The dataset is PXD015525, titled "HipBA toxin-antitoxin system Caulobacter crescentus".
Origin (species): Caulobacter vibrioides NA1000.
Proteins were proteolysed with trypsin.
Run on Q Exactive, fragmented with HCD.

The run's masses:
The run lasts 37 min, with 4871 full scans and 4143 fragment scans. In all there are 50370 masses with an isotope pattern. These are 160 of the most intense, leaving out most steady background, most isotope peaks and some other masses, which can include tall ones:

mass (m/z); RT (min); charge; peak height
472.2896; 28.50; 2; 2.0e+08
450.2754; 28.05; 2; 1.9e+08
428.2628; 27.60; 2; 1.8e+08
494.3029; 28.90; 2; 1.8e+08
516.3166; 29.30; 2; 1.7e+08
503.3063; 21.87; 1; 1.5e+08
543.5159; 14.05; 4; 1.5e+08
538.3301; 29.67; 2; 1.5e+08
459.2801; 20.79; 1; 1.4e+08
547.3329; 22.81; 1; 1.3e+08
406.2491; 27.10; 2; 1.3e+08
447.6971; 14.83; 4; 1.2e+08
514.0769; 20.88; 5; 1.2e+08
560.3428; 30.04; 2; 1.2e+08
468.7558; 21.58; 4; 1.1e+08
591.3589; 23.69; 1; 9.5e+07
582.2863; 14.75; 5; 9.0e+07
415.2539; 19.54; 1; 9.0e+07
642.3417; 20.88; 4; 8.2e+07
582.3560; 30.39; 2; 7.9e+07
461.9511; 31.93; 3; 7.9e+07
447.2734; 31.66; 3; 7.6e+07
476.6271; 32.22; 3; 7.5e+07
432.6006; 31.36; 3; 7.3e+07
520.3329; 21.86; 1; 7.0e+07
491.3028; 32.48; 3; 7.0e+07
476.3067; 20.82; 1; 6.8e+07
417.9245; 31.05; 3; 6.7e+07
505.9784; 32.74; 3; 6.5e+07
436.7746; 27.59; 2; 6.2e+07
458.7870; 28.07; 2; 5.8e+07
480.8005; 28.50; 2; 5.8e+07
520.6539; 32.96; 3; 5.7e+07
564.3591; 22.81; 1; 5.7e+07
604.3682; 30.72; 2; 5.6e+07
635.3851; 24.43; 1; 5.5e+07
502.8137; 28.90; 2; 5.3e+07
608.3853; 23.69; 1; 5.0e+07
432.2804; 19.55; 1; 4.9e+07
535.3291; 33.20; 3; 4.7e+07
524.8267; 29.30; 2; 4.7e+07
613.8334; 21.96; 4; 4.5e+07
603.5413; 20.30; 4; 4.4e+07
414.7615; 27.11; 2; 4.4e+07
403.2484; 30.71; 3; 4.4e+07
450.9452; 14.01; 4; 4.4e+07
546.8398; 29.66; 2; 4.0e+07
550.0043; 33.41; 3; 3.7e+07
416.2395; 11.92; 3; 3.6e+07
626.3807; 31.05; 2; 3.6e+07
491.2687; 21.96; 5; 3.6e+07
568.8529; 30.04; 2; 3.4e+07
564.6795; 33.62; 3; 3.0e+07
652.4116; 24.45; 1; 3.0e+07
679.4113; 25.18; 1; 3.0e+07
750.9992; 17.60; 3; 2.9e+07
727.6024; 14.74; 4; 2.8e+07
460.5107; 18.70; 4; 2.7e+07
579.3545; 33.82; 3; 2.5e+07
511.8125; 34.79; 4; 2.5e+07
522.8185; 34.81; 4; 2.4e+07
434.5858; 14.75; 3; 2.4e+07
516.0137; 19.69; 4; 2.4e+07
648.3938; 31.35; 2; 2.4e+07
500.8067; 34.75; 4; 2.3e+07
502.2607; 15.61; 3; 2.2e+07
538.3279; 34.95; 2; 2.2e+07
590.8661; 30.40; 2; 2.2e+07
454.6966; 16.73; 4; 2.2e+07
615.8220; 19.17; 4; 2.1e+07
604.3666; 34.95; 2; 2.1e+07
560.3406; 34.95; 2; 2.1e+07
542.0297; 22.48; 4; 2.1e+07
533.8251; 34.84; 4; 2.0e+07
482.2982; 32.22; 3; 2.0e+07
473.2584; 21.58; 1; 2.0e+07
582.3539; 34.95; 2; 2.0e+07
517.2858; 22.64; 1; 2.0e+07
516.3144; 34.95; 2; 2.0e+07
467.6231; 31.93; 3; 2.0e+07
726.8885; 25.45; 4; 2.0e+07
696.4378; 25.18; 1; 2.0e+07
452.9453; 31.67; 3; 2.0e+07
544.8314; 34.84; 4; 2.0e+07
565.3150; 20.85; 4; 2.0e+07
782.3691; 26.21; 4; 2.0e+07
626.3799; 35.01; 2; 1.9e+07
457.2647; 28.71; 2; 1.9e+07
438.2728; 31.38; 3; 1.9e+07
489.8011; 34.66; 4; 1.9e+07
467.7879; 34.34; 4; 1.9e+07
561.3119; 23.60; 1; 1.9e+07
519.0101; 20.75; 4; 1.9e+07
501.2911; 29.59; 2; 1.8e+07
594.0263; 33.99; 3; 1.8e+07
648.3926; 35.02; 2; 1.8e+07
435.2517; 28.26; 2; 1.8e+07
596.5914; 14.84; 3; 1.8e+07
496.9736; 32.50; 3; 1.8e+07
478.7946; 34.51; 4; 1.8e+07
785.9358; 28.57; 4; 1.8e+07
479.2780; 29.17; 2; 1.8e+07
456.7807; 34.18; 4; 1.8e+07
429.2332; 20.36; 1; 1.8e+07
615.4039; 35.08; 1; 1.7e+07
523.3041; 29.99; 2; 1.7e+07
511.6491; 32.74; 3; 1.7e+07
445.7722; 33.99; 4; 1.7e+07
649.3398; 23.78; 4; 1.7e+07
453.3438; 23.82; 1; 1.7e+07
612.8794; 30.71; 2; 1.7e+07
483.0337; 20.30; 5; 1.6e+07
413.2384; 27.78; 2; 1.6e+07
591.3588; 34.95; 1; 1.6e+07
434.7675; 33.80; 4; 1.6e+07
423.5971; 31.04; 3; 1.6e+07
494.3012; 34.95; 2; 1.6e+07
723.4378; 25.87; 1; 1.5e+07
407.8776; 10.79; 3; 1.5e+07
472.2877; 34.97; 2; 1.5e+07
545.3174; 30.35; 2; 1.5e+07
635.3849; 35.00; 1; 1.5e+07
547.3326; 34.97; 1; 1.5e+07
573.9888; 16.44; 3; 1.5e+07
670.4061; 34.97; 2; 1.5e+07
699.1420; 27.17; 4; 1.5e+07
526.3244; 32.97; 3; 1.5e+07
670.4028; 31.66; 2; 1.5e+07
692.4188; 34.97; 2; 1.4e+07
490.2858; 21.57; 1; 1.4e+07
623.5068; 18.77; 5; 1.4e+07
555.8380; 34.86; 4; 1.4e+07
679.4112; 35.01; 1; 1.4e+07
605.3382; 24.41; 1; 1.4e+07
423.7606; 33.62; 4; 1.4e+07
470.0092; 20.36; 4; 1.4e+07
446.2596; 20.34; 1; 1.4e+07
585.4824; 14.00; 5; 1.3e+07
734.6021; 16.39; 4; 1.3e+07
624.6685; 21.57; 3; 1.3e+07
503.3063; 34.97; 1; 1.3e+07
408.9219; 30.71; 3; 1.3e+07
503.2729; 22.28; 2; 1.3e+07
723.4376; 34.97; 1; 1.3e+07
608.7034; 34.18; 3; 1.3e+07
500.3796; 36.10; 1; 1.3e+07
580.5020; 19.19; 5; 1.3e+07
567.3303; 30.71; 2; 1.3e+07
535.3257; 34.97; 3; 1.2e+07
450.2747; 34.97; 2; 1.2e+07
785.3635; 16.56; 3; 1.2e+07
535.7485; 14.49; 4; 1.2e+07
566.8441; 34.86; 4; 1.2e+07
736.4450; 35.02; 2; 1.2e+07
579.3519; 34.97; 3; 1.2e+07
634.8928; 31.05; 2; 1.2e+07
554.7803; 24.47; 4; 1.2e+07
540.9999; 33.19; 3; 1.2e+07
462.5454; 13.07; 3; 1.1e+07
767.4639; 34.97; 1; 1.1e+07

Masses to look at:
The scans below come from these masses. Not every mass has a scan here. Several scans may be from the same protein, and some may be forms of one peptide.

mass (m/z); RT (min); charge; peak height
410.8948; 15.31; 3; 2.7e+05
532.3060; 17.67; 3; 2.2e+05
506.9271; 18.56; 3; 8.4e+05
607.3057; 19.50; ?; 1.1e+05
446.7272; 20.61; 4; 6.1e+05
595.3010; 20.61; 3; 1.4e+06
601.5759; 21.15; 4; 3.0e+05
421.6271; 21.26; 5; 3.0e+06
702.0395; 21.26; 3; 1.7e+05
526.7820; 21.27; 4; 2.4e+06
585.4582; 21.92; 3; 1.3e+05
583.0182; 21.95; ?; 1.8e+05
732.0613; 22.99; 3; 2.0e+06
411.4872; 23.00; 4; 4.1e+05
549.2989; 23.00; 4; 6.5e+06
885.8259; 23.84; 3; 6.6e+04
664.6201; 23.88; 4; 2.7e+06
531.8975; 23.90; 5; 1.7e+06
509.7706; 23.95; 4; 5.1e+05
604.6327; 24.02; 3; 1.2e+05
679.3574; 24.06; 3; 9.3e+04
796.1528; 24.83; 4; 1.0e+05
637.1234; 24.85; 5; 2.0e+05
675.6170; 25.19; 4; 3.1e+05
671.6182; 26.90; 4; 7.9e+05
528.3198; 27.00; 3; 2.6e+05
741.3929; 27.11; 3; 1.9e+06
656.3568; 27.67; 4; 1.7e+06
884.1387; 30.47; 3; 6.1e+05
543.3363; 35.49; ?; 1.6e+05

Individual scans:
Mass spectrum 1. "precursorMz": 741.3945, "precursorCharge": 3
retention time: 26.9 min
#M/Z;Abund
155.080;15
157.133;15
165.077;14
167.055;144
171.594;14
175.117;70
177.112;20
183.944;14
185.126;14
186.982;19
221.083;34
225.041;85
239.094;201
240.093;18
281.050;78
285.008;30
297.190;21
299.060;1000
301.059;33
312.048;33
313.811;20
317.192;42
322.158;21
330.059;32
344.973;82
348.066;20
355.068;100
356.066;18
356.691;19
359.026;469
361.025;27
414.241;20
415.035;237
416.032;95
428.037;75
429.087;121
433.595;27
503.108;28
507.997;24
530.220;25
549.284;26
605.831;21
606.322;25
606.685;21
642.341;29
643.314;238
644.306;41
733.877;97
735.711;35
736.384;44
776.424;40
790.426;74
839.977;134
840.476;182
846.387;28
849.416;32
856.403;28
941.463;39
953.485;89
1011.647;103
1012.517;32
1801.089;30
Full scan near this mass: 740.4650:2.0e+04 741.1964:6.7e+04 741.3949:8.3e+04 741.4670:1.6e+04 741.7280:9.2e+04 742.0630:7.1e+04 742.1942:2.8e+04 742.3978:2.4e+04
Interpreted peaks: 175.117 is y1 +R, 317.192 is y3 +AA, 643.314 is y7, 322.158 is y7 2+, 941.463 is y10 +GQI, 1012.517 is y11 +A, 356.691 is b5 2+, 549.284 is b9 2+, 605.831 is b10 2+ +L, 733.877 is b13 2+ +AGQ, 790.426 is b14 2+ +I, 953.485 is b18 2+, 735.711 is precursor-NH3 3+
Top hit: (fo)-RRLEEGLSQLAGQIPGGDAAR
ID confidence: unlikely, 25%

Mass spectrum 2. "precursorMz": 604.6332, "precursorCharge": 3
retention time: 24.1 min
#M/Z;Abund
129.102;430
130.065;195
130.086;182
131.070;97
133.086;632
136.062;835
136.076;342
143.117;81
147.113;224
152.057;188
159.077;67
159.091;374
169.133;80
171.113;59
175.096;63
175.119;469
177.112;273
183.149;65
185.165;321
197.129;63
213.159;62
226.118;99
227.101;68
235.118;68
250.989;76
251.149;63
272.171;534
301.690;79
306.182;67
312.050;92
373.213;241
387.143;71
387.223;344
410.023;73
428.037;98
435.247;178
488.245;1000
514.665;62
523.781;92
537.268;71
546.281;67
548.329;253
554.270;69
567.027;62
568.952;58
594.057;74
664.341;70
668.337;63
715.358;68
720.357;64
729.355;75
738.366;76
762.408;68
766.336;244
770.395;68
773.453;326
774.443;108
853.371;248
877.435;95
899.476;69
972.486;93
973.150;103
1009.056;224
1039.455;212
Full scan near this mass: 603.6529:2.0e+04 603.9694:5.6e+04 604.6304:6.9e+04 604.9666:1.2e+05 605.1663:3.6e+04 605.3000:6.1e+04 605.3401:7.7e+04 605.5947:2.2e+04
Interpreted peaks: 175.119 is y1 +R, 488.245 is y4 +PSE, 766.336 is y6 +YD, 853.371 is y7 +S, 1039.455 is y8 +W, 435.247 is b3 +(fo)-LHR, 548.329 is b4 +L, 773.453 is b6 +PQ, 387.223 is b6 2+, 523.781 is b8 2+ +WS, 131.070 is b2-H2O 2+, 251.149 is a2, 136.076 is immonium Y, 159.091 is immonium W
Top hit: (fo)-LHRLPQWSYDPSER
ID confidence: likely, 75%

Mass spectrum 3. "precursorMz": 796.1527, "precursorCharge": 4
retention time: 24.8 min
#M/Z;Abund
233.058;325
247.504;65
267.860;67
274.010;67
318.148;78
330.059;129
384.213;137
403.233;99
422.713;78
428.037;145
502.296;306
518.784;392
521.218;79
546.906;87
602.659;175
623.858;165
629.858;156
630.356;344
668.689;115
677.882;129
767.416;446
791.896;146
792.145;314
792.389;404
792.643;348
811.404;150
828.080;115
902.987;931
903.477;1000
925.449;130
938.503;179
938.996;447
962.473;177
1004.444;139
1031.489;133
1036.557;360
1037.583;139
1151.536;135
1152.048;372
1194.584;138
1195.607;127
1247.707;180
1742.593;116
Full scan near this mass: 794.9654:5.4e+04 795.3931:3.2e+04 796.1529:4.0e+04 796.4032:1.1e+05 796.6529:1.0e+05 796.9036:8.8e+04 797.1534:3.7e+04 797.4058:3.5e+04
Interpreted peaks: 403.233 is y3 +LDR, 502.296 is y4 +V, 630.356 is y5 +Q, 767.416 is y6 +H, 384.213 is y6 2+, 902.987 is y15 2+, 938.503 is y16 2+ +A, 668.689 is y17 3+ +Q, 962.473 is b8, 1151.536 is b20 2+, 1031.489 is b9-H2O, 791.896 is precursor-NH3 4+, 792.145 is precursor-NH3 4+ iso1, 792.389 is precursor-NH3 4+ iso2, 792.643 is precursor-NH3 4+ iso3
Top hit: LVDRMEAFSEQAPTMREPVNIHQVLDR
ID confidence: probable, 90%

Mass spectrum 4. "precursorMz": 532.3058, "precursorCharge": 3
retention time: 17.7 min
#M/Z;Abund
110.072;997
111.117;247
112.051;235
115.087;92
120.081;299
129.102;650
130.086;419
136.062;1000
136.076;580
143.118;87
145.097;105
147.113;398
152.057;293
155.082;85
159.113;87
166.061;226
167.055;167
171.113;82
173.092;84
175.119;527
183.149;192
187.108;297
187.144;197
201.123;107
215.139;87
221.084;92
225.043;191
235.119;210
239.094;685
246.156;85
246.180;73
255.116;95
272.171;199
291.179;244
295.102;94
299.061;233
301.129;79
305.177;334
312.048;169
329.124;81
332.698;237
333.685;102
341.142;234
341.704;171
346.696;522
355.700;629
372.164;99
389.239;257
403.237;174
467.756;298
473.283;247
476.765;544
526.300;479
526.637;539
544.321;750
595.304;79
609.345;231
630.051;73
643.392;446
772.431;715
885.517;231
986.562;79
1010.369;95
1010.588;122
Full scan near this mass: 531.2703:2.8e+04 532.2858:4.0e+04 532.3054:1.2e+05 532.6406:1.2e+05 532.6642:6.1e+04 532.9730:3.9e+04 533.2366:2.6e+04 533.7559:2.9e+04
Interpreted peaks: 175.119 is y1 +R, 246.156 is y2 +A, 473.283 is y4 +QV, 544.321 is y5 +A, 643.392 is y6 +V, 772.431 is y7 +E, 885.517 is y8 +L, 986.562 is y9 +T, 609.345 is b5, 305.177 is b5 2+, 355.700 is b6 2+ +T, 476.765 is b8 2+ +LE, 526.300 is b9 2+ +V, 346.696 is b6-H2O 2+, 403.237 is b7-H2O 2+, 467.756 is b8-H2O 2+, 143.118 is int. VA-CO, 171.113 is int. VA, 187.144 is int. LT-CO, 215.139 is int. LT, 110.072 is immonium H
Top hit: TRLTHTLEVAQVAR
ID confidence: confident, 99%

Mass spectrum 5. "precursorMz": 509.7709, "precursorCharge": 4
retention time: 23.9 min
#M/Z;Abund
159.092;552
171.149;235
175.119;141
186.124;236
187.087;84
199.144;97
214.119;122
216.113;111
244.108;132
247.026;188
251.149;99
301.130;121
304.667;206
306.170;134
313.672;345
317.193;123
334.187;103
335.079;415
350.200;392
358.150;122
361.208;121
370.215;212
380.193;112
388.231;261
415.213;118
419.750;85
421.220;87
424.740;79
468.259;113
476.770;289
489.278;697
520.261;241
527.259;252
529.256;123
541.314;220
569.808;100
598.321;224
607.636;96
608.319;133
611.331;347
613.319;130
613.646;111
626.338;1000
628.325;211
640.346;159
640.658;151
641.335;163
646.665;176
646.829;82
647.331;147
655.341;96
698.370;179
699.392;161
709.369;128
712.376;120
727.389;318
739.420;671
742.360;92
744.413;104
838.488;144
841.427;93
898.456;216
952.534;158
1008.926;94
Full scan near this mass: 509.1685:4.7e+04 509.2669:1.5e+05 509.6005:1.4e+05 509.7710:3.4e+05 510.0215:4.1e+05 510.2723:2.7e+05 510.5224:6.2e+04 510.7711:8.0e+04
Interpreted peaks: 175.119 is y1 +R, 317.193 is y3 +AA, 388.231 is y4 +A, 489.278 is y5 +T, 626.338 is y6 +H, 313.672 is y6 2+, 739.420 is y7 +L, 370.215 is y7 2+, 838.488 is y8 +V, 419.750 is y8 2+, 952.534 is y9 +N, 476.770 is y9 2+, 569.808 is y10 2+ +W, 598.321 is y11 2+ +G, 655.341 is y12 2+ +N, 613.319 is y16 3+, 199.144 is b2 +VV, 541.314 is b5 +REG, 727.389 is b6 +W, 841.427 is b7 +N, 421.220 is b7 2+, 898.456 is b8 +G, 304.667 is y6-H2O 2+, 361.208 is y7-H2O 2+, 468.259 is y9-NH3 2+, 646.829 is y12-NH3 2+, 171.149 is a2, 699.392 is a6, 186.124 is int. NV-CO, 214.119 is int. NV, 216.113 is int. GW-CO, 244.108 is int. GW, 251.149 is int. LH, 301.130 is int. WN, 358.150 is int. GWN, 529.256 is int. REGW, 159.092 is immonium W
Top hit: VVREGWNGWNVLHTAAAR
ID confidence: confident, 99%

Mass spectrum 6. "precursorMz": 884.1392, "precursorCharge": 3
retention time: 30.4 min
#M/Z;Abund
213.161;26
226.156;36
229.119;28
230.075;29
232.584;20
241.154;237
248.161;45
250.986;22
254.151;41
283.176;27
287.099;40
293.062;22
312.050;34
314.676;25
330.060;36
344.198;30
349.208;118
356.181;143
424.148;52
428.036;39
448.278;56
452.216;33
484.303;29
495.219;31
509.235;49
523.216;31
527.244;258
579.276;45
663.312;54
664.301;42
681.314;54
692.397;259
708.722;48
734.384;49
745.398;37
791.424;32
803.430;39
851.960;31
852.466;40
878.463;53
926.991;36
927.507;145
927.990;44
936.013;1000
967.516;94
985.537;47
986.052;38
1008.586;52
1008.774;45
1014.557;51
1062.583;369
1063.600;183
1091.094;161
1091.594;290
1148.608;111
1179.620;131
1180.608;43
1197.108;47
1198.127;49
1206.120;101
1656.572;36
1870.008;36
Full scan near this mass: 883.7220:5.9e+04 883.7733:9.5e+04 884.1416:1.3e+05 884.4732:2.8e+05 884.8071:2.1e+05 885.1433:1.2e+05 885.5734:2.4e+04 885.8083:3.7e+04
Interpreted peaks: 248.161 is y2 +TK, 349.208 is y3 +T, 448.278 is y4 +V, 692.397 is y6 +PF, 967.516 is y8 +FQ, 851.960 is y14 2+, 936.013 is y16 2+ +PA, 985.537 is y17 2+ +V, 1062.583 is y19 2+ +PG, 1091.094 is y20 2+ +G, 241.154 is b2 +(fo)-VI, 356.181 is b3 +D, 527.244 is b5 +NG, 681.314 is b7 +PG, 803.430 is y7-NH3, 927.507 is y16-NH3 2+, 1197.108 is y22-NH3 2+, 452.216 is b4-H2O, 509.235 is b5-H2O, 663.312 is b7-H2O, 664.301 is b7-NH3, 213.161 is a2, 878.463 is precursor-NH3 3+, 229.119 is int. ID, 230.075 is int. DN, 254.151 is int. PGV, 287.099 is int. DNG, 344.198 is int. PFV, 852.466 is y14 2+ iso1, 1091.594 is y20 2+ iso1
Top hit: (fo)-VIDNGPGVPATLRDHLFQPFVTTK
ID confidence: probable, 85%

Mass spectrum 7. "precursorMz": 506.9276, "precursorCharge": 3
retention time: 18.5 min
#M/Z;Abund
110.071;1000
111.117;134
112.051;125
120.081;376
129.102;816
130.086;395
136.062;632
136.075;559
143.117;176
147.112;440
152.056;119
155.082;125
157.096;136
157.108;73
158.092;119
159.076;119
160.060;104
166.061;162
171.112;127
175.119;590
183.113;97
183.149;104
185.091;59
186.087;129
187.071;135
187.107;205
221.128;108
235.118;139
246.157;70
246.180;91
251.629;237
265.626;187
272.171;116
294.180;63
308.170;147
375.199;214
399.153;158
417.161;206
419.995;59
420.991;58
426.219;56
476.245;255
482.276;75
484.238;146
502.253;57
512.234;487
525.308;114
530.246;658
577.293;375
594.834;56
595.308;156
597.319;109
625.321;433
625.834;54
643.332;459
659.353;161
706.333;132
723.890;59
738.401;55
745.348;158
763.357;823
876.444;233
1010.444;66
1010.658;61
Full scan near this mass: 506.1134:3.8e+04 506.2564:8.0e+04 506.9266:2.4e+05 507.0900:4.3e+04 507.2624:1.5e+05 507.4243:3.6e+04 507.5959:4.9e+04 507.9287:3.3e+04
Interpreted peaks: 175.119 is y1 +R, 375.199 is y3 +AE, 476.245 is y4 +T, 577.293 is y5 +T, 706.333 is y6 +E, 763.357 is y7 +G, 876.444 is y8 +I, 166.061 is b1 +(fo)-H, 417.161 is b3 +HN, 530.246 is b4 +L, 265.626 is b4 2+, 643.332 is b5 +L, 157.108 is y1-H2O, 158.092 is y1-NH3, 745.348 is y7-H2O, 399.153 is b3-H2O, 512.234 is b4-H2O, 625.321 is b5-H2O, 738.401 is b6-H2O, 502.253 is a4, 143.117 is int. IG-CO, 159.076 is int. GE-CO, 171.112 is int. IG, 187.071 is int. GE, 110.071 is immonium H
Top hit: (fo)-HHNLLIGETTAER
ID confidence: probable, 90%

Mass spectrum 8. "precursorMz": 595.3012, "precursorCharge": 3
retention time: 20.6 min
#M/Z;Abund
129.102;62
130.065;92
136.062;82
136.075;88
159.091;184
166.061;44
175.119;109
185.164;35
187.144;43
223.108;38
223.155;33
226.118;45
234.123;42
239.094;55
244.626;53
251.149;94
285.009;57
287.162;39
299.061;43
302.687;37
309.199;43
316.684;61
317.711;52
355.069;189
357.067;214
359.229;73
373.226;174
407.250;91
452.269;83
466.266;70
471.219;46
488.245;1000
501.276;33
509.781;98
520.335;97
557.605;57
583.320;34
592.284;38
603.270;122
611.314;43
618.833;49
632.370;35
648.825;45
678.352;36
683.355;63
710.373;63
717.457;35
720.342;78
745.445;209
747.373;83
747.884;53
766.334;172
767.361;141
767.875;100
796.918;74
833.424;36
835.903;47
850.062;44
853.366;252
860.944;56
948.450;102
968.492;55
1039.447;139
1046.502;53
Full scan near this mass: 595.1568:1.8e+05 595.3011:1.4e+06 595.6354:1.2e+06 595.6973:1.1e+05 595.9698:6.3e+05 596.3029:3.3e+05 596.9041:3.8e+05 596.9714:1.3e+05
Interpreted peaks: 175.119 is y1 +R, 488.245 is y4 +PSE, 244.626 is y4 2+, 603.270 is y5 +D, 766.334 is y6 +Y, 853.366 is y7 +S, 1039.447 is y8 +W, 835.903 is y13 2+, 557.605 is y13 3+, 251.149 is b2 +LH, 407.250 is b3 +R, 520.335 is b4 +L, 309.199 is b5 2+ +P, 745.445 is b6 +Q, 373.226 is b6 2+, 466.266 is b7 2+ +W, 509.781 is b8 2+ +S, 648.825 is b10 2+ +YD, 471.219 is y4-NH3, 223.155 is a2, 226.118 is int. PQ, 136.075 is immonium Y, 159.091 is immonium W
Top hit: LHRLPQWSYDPSER
ID confidence: confident, 99%

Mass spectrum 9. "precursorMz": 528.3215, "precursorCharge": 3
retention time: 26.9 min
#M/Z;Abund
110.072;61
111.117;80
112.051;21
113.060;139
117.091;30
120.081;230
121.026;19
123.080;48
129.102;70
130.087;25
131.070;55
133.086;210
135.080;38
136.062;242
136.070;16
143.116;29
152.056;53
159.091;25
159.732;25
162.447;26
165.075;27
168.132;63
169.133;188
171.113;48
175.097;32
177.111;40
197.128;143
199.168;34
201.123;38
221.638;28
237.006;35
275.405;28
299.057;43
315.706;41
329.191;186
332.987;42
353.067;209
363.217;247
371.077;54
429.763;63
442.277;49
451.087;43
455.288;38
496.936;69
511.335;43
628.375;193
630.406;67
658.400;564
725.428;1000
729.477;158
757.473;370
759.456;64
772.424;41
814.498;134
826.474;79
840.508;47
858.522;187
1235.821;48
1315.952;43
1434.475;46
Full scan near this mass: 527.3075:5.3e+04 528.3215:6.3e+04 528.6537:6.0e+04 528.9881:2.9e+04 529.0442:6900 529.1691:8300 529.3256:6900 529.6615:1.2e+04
Interpreted peaks: 329.191 is y3 +GPR, 442.277 is y4 +L, 221.638 is y4 2+, 628.375 is y6 +VS, 725.428 is y7 +P, 363.217 is y7 2+, 826.474 is y8 +T, 511.335 is b5, 658.400 is b6 +F, 757.473 is b7 +V, 858.522 is b8 +T, 429.763 is b8 2+, 840.508 is b8-H2O, 630.406 is a6, 729.477 is a7, 143.116 is int. GL-CO, 169.133 is int. PV-CO, 171.113 is int. GL, 197.128 is int. PV, 201.123 is int. VT, 120.081 is immonium F
Top hit: LRGLAFVTPVSLGPR
ID confidence: confident, 99%

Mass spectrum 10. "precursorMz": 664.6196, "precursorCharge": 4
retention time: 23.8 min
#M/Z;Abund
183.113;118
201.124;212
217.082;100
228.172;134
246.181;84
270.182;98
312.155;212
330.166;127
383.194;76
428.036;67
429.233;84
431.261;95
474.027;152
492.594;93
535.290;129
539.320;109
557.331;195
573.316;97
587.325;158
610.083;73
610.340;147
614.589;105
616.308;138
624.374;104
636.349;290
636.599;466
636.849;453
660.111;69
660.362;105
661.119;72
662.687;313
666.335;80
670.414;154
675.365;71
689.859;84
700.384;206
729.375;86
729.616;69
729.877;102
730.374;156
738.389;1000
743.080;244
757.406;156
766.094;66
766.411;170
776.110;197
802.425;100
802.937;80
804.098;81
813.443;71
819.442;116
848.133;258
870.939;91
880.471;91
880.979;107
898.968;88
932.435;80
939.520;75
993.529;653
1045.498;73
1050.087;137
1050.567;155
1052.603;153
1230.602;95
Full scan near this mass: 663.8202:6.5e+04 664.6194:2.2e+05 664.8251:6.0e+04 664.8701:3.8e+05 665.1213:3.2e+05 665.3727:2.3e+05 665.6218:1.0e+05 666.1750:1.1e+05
Interpreted peaks: 246.181 is y2 +VK, 431.261 is y4 +AN, 689.859 is y12 2+, 738.389 is y13 2+ +P, 492.594 is y13 3+, 802.425 is y14 2+ +K, 535.290 is y14 3+, 880.471 is y16 2+ +GV, 587.325 is y16 3+, 993.529 is y18 2+ +PE, 662.687 is y18 3+, 700.384 is y19 3+ +L, 743.080 is y20 3+ +K, 776.110 is y21 3+ +V, 614.589 is y22 4+ +E, 848.133 is y23 3+ +S, 636.349 is y23 4+, 201.124 is b2 +IS, 330.166 is b3 +E, 429.233 is b4 +V, 557.331 is b5 +K, 670.414 is b6 +L, 1052.603 is b10, 766.094 is b21 3+, 804.098 is b22 3+ +N, 228.172 is y2-H2O, 729.375 is y13-H2O 2+, 729.877 is y13-NH3 2+, 183.113 is b2-H2O, 312.155 is b3-H2O, 539.320 is b5-H2O, 660.111 is precursor-H2O 4+, 660.362 is precursor-NH3 4+, 217.082 is int. SE, 383.194 is int. PEGV, 636.599 is y23 4+ iso1, 636.849 is y23 4+ iso2, 730.374 is y13-NH3 2+ iso1, 880.979 is y16 2+ iso1
Top hit: ISEVKLPEGVKPAMDRDFVIANVK
ID confidence: confident, 99%

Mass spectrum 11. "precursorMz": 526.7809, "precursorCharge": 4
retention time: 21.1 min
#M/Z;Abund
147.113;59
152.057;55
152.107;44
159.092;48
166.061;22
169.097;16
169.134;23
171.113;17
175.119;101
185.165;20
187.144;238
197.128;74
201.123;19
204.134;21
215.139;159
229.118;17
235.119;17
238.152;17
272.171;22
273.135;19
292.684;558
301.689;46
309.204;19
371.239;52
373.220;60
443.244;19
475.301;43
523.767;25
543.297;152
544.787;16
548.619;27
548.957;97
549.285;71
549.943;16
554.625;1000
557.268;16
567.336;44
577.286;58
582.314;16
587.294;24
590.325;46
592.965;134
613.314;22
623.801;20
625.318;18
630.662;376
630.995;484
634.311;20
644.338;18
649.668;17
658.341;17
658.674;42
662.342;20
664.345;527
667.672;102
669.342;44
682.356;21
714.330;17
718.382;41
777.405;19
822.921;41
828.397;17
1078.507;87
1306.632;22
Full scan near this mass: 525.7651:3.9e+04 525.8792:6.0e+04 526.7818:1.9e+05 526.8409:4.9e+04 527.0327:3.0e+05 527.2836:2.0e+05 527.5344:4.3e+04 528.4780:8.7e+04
Interpreted peaks: 175.119 is y1 +R, 371.239 is y3 +PV, 292.684 is y5 2+ +GR, 543.297 is y9 2+, 669.342 is y11 2+ +HD, 554.625 is y14 3+ +PAR, 592.965 is y15 3+ +D, 630.662 is y16 3+ +L, 664.345 is y17 3+ +T, 215.139 is b2 +LT, 443.244 is b4 +LD, 567.336 is y5-NH3, 682.356 is y6-NH3, 822.921 is y14-NH3 2+, 197.128 is b2-H2O, 187.144 is a2, 169.097 is int. PA, 201.123 is int. SL, 229.118 is int. LD, 577.286 is int. PARHD, 159.092 is immonium W, 630.995 is y16 3+ iso1
Top hit: LTLDPARHDSLWDGRPVR
ID confidence: confident, 99%

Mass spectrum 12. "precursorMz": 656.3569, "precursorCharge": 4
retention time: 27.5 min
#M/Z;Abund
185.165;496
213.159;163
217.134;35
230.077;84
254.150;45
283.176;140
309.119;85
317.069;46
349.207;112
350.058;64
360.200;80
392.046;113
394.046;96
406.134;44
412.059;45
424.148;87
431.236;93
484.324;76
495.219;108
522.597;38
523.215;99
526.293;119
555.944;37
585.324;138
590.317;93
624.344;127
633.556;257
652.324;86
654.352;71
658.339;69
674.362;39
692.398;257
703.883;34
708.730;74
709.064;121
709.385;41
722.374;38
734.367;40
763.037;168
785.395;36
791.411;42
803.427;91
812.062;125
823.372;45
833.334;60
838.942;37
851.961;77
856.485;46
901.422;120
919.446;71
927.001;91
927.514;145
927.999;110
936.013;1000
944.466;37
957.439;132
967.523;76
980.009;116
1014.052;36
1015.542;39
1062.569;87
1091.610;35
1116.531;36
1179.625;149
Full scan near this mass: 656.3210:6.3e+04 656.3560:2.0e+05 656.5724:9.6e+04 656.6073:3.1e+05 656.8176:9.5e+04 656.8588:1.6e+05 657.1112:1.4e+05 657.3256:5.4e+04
Against scan 6, the neutral mass is about 28.00 Da lighter. The peaks in common include that scan's y3, y6, y8, y14 2+, y16 2+ and y19 2+. Shifted by that mass: that scan's b2 to 213.159.
Interpreted peaks: 349.207 is y3 +TTK, 692.398 is y6 +PFV, 967.523 is y8 +FQ, 851.961 is y14 2+, 936.013 is y16 2+ +PA, 624.344 is y16 3+, 1014.052 is y18 2+ +GV, 1062.569 is y19 2+ +P, 708.730 is y19 3+, 213.159 is b2 +VI, 803.427 is y7-NH3, 658.339 is y11-NH3 2+, 927.001 is y16-H2O 2+, 1179.625 is b22-NH3 2+, 185.165 is a2, 230.077 is int. DN, 254.150 is int. PGV, 654.352 is int. PATLRD, 709.064 is y19 3+ iso1
Top hit: VIDNGPGVPATLRDHLFQPFVTTK
ID confidence: probable, 90%

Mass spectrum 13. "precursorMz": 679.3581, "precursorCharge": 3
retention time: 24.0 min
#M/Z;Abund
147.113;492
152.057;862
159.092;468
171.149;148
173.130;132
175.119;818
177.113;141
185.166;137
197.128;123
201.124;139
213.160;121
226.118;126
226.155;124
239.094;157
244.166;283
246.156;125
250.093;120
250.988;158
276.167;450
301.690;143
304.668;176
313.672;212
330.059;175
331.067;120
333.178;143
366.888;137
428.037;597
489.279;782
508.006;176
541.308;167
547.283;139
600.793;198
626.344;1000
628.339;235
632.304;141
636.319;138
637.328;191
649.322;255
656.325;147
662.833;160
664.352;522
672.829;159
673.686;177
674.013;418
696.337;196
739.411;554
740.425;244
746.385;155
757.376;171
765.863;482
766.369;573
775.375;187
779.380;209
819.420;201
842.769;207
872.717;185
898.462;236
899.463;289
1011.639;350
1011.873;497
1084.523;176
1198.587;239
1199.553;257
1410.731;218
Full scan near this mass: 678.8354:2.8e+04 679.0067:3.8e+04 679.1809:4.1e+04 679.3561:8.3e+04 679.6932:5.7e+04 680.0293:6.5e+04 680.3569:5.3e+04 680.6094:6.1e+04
The same neutral mass as scan 5, in a different charge state and at about the same time. The peaks in common include that scan's b5, b8, y1, y5, y6, y6 2+ and y7.
Interpreted peaks: 175.119 is y1 +R, 246.156 is y2 +A, 489.279 is y5 +TAA, 626.344 is y6 +H, 313.672 is y6 2+, 739.411 is y7 +L, 541.308 is b5, 898.462 is b8 +WNG, 1084.523 is b9 +W, 1198.587 is b10 +N, 649.322 is b11 2+ +V, 1410.731 is b12 +L, 304.668 is y6-H2O 2+, 171.149 is a2, 673.686 is precursor-NH3 3+, 159.092 is immonium W
Top hit: VVREGWNGWNVLHTAAAR
ID confidence: confident, 99%

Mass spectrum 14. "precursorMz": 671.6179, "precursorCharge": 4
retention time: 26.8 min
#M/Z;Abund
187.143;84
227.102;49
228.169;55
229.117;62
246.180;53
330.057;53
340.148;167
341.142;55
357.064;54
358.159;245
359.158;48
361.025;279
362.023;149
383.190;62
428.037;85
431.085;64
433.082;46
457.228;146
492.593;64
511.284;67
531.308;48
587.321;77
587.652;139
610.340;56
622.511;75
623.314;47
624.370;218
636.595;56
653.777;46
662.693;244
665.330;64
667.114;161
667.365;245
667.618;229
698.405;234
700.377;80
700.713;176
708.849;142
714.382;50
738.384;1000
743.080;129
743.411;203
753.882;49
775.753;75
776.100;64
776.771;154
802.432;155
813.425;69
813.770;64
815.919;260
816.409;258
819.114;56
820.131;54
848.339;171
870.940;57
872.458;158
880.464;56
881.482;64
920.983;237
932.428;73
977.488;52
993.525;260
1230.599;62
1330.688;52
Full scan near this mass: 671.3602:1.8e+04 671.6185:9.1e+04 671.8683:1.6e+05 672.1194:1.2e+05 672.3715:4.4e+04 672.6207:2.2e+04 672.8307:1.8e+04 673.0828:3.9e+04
Interpreted peaks: 246.180 is y2 +VK, 531.308 is y9 2+, 738.384 is y13 2+, 492.593 is y13 3+, 802.432 is y14 2+ +K, 587.321 is y16 3+ +GV, 993.525 is y18 2+ +PE, 662.693 is y18 3+, 700.377 is y19 3+ +L, 743.080 is y20 3+ +K, 776.100 is y21 3+ +V, 819.114 is y22 3+ +E, 229.117 is b2 +(fo)-IS, 358.159 is b3 +E, 457.228 is b4 +V, 698.405 is b6 +KL, 813.425 is b22 3+, 228.169 is y2-H2O, 340.148 is b3-H2O, 667.114 is precursor-H2O 4+, 667.365 is precursor-NH3 4+, 227.102 is int. PE, 383.190 is int. PEGV, 511.284 is int. PEGVK, 587.652 is y16 3+ iso1, 667.618 is precursor-NH3 4+ iso1, 700.713 is y19 3+ iso1, 743.411 is y20 3+ iso1
Top hit: (fo)-ISEVKLPEGVKPAMDRDFVIANVK
ID confidence: unlikely, 35%

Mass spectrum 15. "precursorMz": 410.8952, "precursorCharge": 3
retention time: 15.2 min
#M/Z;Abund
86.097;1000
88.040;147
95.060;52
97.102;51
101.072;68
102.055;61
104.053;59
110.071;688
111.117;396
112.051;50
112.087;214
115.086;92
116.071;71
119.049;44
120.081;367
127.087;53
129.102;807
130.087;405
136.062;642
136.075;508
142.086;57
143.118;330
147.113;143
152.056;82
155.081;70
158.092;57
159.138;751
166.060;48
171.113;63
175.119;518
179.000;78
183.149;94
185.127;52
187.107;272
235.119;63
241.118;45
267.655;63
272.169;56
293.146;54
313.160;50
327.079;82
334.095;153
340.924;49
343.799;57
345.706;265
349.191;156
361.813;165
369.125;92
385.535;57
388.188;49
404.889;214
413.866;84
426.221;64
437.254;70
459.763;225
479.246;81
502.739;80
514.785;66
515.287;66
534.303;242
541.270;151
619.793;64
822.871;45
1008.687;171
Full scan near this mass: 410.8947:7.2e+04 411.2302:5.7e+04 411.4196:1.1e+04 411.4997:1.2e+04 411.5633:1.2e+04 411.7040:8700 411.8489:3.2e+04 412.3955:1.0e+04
Interpreted peaks: 175.119 is y1 +R, 437.254 is y3 +YV, 534.303 is y4 +P, 267.655 is y4 2+, 345.706 is y5 2+ +R, 459.763 is y7 2+ +LD, 313.160 is b2 +(fo)-QR, 541.270 is b4 +LD, 349.191 is b5 2+ +R, 479.246 is b7 2+ +PY, 158.092 is y1-NH3, 404.889 is precursor-H2O 3+, 86.097 is immonium L/I, 88.040 is immonium D, 101.072 is immonium Q, 112.087 is immonium R-NH3, 136.075 is immonium Y
Top hit: (fo)-QRLDRPYVR
ID confidence: likely, 80%

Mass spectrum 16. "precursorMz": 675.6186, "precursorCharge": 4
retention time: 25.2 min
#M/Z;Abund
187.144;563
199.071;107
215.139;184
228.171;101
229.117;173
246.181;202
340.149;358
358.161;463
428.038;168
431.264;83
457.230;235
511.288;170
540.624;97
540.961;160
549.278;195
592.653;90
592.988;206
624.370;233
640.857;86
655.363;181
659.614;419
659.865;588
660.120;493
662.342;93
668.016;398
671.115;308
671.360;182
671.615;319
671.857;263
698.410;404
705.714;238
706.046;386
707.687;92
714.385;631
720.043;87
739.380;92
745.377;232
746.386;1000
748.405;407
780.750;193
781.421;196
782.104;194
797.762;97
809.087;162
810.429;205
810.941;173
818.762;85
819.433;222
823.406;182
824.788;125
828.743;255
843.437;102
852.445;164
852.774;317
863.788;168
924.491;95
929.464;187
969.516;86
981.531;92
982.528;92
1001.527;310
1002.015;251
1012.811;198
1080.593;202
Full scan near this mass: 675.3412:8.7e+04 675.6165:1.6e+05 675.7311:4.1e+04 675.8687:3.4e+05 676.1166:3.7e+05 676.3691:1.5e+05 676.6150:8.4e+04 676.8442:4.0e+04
Against scan 10, this peptide measures about 44.00 Da heavier. The peaks in common include that scan's y2 and y4. Moved by the same mass, divided by the ion's charge: that scan's b21 3+ to 780.750, b22 3+ to 818.762.
Interpreted peaks: 246.181 is y2 +VK, 431.264 is y4 +AN, 662.342 is y11 2+, 746.386 is y13 2+ +PA, 810.429 is y14 2+ +K, 540.624 is y14 3+, 592.653 is y16 3+ +GV, 1001.527 is y18 2+ +PE, 668.016 is y18 3+, 705.714 is y19 3+ +L, 748.405 is y20 3+ +K, 229.117 is b2 +(fo)-IS, 358.161 is b3 +E, 457.230 is b4 +V, 698.410 is b6 +KL, 981.531 is b9 +PEG, 1080.593 is b10 +V, 780.750 is b21 3+, 818.762 is b22 3+ +N, 228.171 is y2-H2O, 714.385 is y13-CH4SO 2+, 340.149 is b3-H2O, 659.614 is precursor-CH4SO 4+, 671.115 is precursor-H2O 4+, 671.360 is precursor-NH3 4+, 511.288 is int. PEGVK, 540.961 is y14 3+ iso1, 659.865 is precursor-CH4SO 4+ iso1, 660.120 is precursor-CH4SO 4+ iso2, 671.615 is precursor-NH3 4+ iso1, 706.046 is y19 3+ iso1, 982.528 is b9 iso1
Top hit: (fo)-ISEVKLPEGVKPAM(ox)DRDFVIANVK
ID confidence: probable, 85%

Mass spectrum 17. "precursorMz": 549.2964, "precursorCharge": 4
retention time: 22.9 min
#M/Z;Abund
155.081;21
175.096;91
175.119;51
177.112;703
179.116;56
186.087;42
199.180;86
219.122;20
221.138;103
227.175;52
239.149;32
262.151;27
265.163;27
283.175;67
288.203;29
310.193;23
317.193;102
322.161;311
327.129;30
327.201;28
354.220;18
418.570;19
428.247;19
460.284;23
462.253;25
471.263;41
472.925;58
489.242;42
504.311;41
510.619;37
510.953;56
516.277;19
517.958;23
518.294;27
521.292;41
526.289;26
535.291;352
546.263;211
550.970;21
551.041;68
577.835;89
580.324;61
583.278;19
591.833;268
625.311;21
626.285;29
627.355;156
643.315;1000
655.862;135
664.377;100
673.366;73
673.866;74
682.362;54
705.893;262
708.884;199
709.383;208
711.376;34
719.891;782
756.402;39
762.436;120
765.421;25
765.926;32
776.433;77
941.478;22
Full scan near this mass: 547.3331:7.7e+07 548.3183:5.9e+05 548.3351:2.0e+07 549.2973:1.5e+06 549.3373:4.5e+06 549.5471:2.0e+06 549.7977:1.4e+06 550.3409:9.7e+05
Interpreted peaks: 175.119 is y1 +R, 317.193 is y3 +AA, 489.242 is y5 +GD, 546.263 is y6 +G, 643.315 is y7 +P, 322.161 is y7 2+, 756.402 is y8 +I, 941.478 is y10 +GQ, 471.263 is b8 2+, 535.291 is b9 2+ +Q, 591.833 is b10 2+ +L, 627.355 is b11 2+ +A, 418.570 is b11 3+, 655.862 is b12 2+ +G, 719.891 is b13 2+ +Q, 776.433 is b14 2+ +I, 517.958 is b14 3+, 625.311 is y7-H2O, 626.285 is y7-NH3, 462.253 is b8-H2O 2+, 526.289 is b9-H2O 2+, 711.376 is b13-NH3 2+, 155.081 is int. PG, 186.087 is int. GQ, 327.129 is int. PGGD, 518.294 is b14 3+ iso1
Top hit: RRLEEGLSQLAGQIPGGDAAR
ID confidence: confident, 99%

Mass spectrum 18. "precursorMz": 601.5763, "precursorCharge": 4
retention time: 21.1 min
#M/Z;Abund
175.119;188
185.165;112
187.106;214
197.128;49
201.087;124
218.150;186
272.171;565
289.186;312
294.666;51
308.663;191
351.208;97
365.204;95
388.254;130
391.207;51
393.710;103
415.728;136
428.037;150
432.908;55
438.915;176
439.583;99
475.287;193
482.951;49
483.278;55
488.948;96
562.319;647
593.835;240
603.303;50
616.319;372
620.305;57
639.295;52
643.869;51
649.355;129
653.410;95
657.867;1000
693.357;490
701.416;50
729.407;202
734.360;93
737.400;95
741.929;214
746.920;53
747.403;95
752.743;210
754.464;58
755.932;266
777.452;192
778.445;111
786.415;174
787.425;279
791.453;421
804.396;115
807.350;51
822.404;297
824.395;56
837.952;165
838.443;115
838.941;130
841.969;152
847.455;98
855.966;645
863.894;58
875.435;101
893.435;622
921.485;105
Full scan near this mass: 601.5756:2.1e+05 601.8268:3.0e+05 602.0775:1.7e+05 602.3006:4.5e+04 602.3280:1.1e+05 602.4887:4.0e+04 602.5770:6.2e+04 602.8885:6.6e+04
Interpreted peaks: 218.150 is y2 +AK, 289.186 is y3 +A, 388.254 is y4 +V, 475.287 is y5 +S, 562.319 is y6 +S, 693.357 is y7 +M, 822.404 is y8 +E, 893.435 is y9 +A, 787.425 is y15 2+, 837.952 is y16 2+ +T, 752.743 is y21 3+, 391.207 is b3 +FSR, 616.319 is b5 +PQ, 308.663 is b5 2+, 729.407 is b6 +L, 365.204 is b6 2+, 415.728 is b7 2+ +T, 593.835 is b10 2+ +TVR, 657.867 is b11 2+ +Q, 438.915 is b11 3+, 755.932 is b13 2+ +PV, 791.453 is b14 2+ +A, 855.966 is b15 2+ +E, 921.485 is b16 2+ +M, 804.396 is y8-H2O, 875.435 is y9-H2O, 187.106 is b3-H2O 2+, 649.355 is b11-NH3 2+, 746.920 is b13-H2O 2+, 747.403 is b13-NH3 2+, 847.455 is b15-NH3 2+, 197.128 is int. PV, 201.087 is int. AE
Top hit: FSRPQLTTVRQPVAEMSSVAAK
ID confidence: confident, 99%

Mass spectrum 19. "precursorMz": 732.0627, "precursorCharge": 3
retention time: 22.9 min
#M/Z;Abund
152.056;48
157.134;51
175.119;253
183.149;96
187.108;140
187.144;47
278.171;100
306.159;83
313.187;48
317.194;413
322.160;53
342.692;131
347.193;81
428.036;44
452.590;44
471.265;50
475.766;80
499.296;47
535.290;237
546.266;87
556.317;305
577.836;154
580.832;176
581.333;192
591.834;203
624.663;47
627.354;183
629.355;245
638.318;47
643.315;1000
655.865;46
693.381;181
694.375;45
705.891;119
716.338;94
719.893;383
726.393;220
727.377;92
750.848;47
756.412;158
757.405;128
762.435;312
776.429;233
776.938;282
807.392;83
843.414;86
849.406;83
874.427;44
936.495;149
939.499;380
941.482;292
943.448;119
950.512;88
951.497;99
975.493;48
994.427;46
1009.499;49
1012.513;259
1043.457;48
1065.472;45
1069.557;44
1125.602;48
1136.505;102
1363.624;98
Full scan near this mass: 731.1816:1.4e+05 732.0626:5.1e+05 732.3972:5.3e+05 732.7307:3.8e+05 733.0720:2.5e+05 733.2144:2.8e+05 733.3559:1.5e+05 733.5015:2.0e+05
The same neutral mass as scan 17, at another charge and at about the same time. Recurring here: that scan's b14 2+, y1, y3, y6, y7, y7 2+, y8 and y10.
Interpreted peaks: 175.119 is y1 +R, 317.194 is y3 +AA, 546.266 is y6 +GGD, 643.315 is y7 +P, 322.160 is y7 2+, 756.412 is y8 +I, 941.482 is y10 +GQ, 1012.513 is y11 +A, 1125.602 is y12 +L, 278.171 is b4 2+, 342.692 is b5 2+ +E, 471.265 is b8 2+ +GLS, 1069.557 is b9 +Q, 535.290 is b9 2+, 591.834 is b10 2+ +L, 627.354 is b11 2+ +A, 655.865 is b12 2+ +G, 719.893 is b13 2+ +Q, 776.429 is b14 2+ +I, 939.499 is b18 2+, 726.393 is precursor-NH3 3+, 313.187 is int. QLA, 776.938 is b14 2+ iso1
Top hit: RRLEEGLSQLAGQIPGGDAAR
ID confidence: confident, 99%

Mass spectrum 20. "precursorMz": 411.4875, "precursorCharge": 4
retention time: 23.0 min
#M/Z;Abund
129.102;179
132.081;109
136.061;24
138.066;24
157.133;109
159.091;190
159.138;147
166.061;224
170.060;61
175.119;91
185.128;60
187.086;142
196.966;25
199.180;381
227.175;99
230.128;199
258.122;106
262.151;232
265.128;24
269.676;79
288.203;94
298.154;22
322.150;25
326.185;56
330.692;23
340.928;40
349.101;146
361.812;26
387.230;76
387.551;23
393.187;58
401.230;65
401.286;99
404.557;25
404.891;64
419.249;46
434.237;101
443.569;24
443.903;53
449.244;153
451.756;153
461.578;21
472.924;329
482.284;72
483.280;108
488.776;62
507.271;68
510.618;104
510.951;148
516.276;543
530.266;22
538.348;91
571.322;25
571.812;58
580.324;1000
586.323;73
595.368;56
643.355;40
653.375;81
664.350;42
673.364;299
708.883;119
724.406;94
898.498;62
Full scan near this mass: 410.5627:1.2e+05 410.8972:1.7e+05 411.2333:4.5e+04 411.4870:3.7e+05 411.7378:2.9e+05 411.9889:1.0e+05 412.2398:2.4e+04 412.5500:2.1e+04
Interpreted peaks: 175.119 is y1 +R, 262.151 is y2 +S, 330.692 is y5 2+ +LRE, 387.230 is y6 2+ +I, 451.756 is y7 2+ +E, 516.276 is y8 2+ +E, 580.324 is y9 2+ +K, 673.364 is y10 2+ +W, 449.244 is y10 3+, 708.883 is y11 2+ +A, 472.924 is y11 3+, 510.618 is y12 3+ +L, 227.175 is b2 +LL, 530.266 is y4-NH3, 643.355 is y5-NH3, 507.271 is y8-H2O 2+, 571.322 is y9-H2O 2+, 571.812 is y9-NH3 2+, 724.406 is b6-NH3, 483.280 is b8-H2O 2+, 199.180 is a2, 157.133 is int. LA-CO, 185.128 is int. LA, 230.128 is int. AW-CO, 258.122 is int. AW, 159.091 is immonium W, 510.951 is y12 3+ iso1
Top hit: LLAWKEEILRESR
ID confidence: confident, 99%

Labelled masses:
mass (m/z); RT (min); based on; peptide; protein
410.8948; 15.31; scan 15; (fo)-QRLDRPYVR (uncertain); nuoG, if the peptide is right
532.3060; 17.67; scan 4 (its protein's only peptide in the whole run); TRLTHTLEVAQVAR; CCNA_02087 (rests on one peptide)
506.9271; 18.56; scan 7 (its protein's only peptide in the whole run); (fo)-HHNLLIGETTAER; mreB (rests on one peptide)
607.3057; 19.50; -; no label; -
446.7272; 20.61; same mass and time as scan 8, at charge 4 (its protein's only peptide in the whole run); LHRLPQWSYDPSER; Uncharacterized protein (A0A0H3C4Y4) (rests on one peptide)
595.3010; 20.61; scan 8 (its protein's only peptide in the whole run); LHRLPQWSYDPSER; Uncharacterized protein (A0A0H3C4Y4) (rests on one peptide)
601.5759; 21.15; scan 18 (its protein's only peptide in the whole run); FSRPQLTTVRQPVAEMSSVAAK; SalR-family ligand-binding transcriptional regulator (A0A0H3CAD0) (rests on one peptide)
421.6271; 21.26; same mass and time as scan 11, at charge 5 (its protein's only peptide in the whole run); LTLDPARHDSLWDGRPVR; chvI (rests on one peptide)
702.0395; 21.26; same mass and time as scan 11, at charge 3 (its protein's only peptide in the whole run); LTLDPARHDSLWDGRPVR; chvI (rests on one peptide)
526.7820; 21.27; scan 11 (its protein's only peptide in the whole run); LTLDPARHDSLWDGRPVR; chvI (rests on one peptide)
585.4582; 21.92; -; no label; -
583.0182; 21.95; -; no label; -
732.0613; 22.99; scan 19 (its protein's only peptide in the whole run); RRLEEGLSQLAGQIPGGDAAR; Polyhydroxyalkanoic acid system protein (A0A0H3CCJ7) (rests on one peptide)
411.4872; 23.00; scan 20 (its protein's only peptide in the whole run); LLAWKEEILRESR; dksA (rests on one peptide)
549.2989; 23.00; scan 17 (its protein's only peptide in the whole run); RRLEEGLSQLAGQIPGGDAAR; Polyhydroxyalkanoic acid system protein (A0A0H3CCJ7) (rests on one peptide)
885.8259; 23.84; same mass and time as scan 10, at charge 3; ISEVKLPEGVKPAMDRDFVIANVK; rplY
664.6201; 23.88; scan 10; ISEVKLPEGVKPAMDRDFVIANVK; rplY
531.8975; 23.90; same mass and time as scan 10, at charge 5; ISEVKLPEGVKPAMDRDFVIANVK; rplY
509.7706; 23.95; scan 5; VVREGWNGWNVLHTAAAR; nuoG
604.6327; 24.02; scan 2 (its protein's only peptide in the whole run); (fo)-LHRLPQWSYDPSER (uncertain); Uncharacterized protein (A0A0H3C4Y4), if the peptide is right (rests on one peptide)
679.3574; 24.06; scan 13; VVREGWNGWNVLHTAAAR; nuoG
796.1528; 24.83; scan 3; LVDRMEAFSEQAPTMREPVNIHQVLDR; histidine kinase (A0A0H3C7H1)
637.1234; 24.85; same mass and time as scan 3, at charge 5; LVDRMEAFSEQAPTMREPVNIHQVLDR; histidine kinase (A0A0H3C7H1)
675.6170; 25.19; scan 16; (fo)-ISEVKLPEGVKPAM(ox)DRDFVIANVK; rplY
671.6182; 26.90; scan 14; (fo)-ISEVKLPEGVKPAMDRDFVIANVK (only a guess); rplY, if the peptide is right
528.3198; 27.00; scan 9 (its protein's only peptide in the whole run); LRGLAFVTPVSLGPR; Ribosomal RNA small subunit methyltransferase E (A0A0H3CF65) (rests on one peptide)
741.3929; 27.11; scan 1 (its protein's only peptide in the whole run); (fo)-RRLEEGLSQLAGQIPGGDAAR (only a guess); Polyhydroxyalkanoic acid system protein (A0A0H3CCJ7), if the peptide is right (rests on one peptide)
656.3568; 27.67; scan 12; VIDNGPGVPATLRDHLFQPFVTTK; histidine kinase (A0A0H3C7H1)
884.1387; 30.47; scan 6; (fo)-VIDNGPGVPATLRDHLFQPFVTTK; histidine kinase (A0A0H3C7H1)
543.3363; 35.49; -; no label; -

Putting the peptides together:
- Scans 3, 6 and 12: 2 peptides of histidine kinase (CCNA_01814, A0A0H3C7H1). These scans cover residues 187-213 and 300-323 of its 373 residues.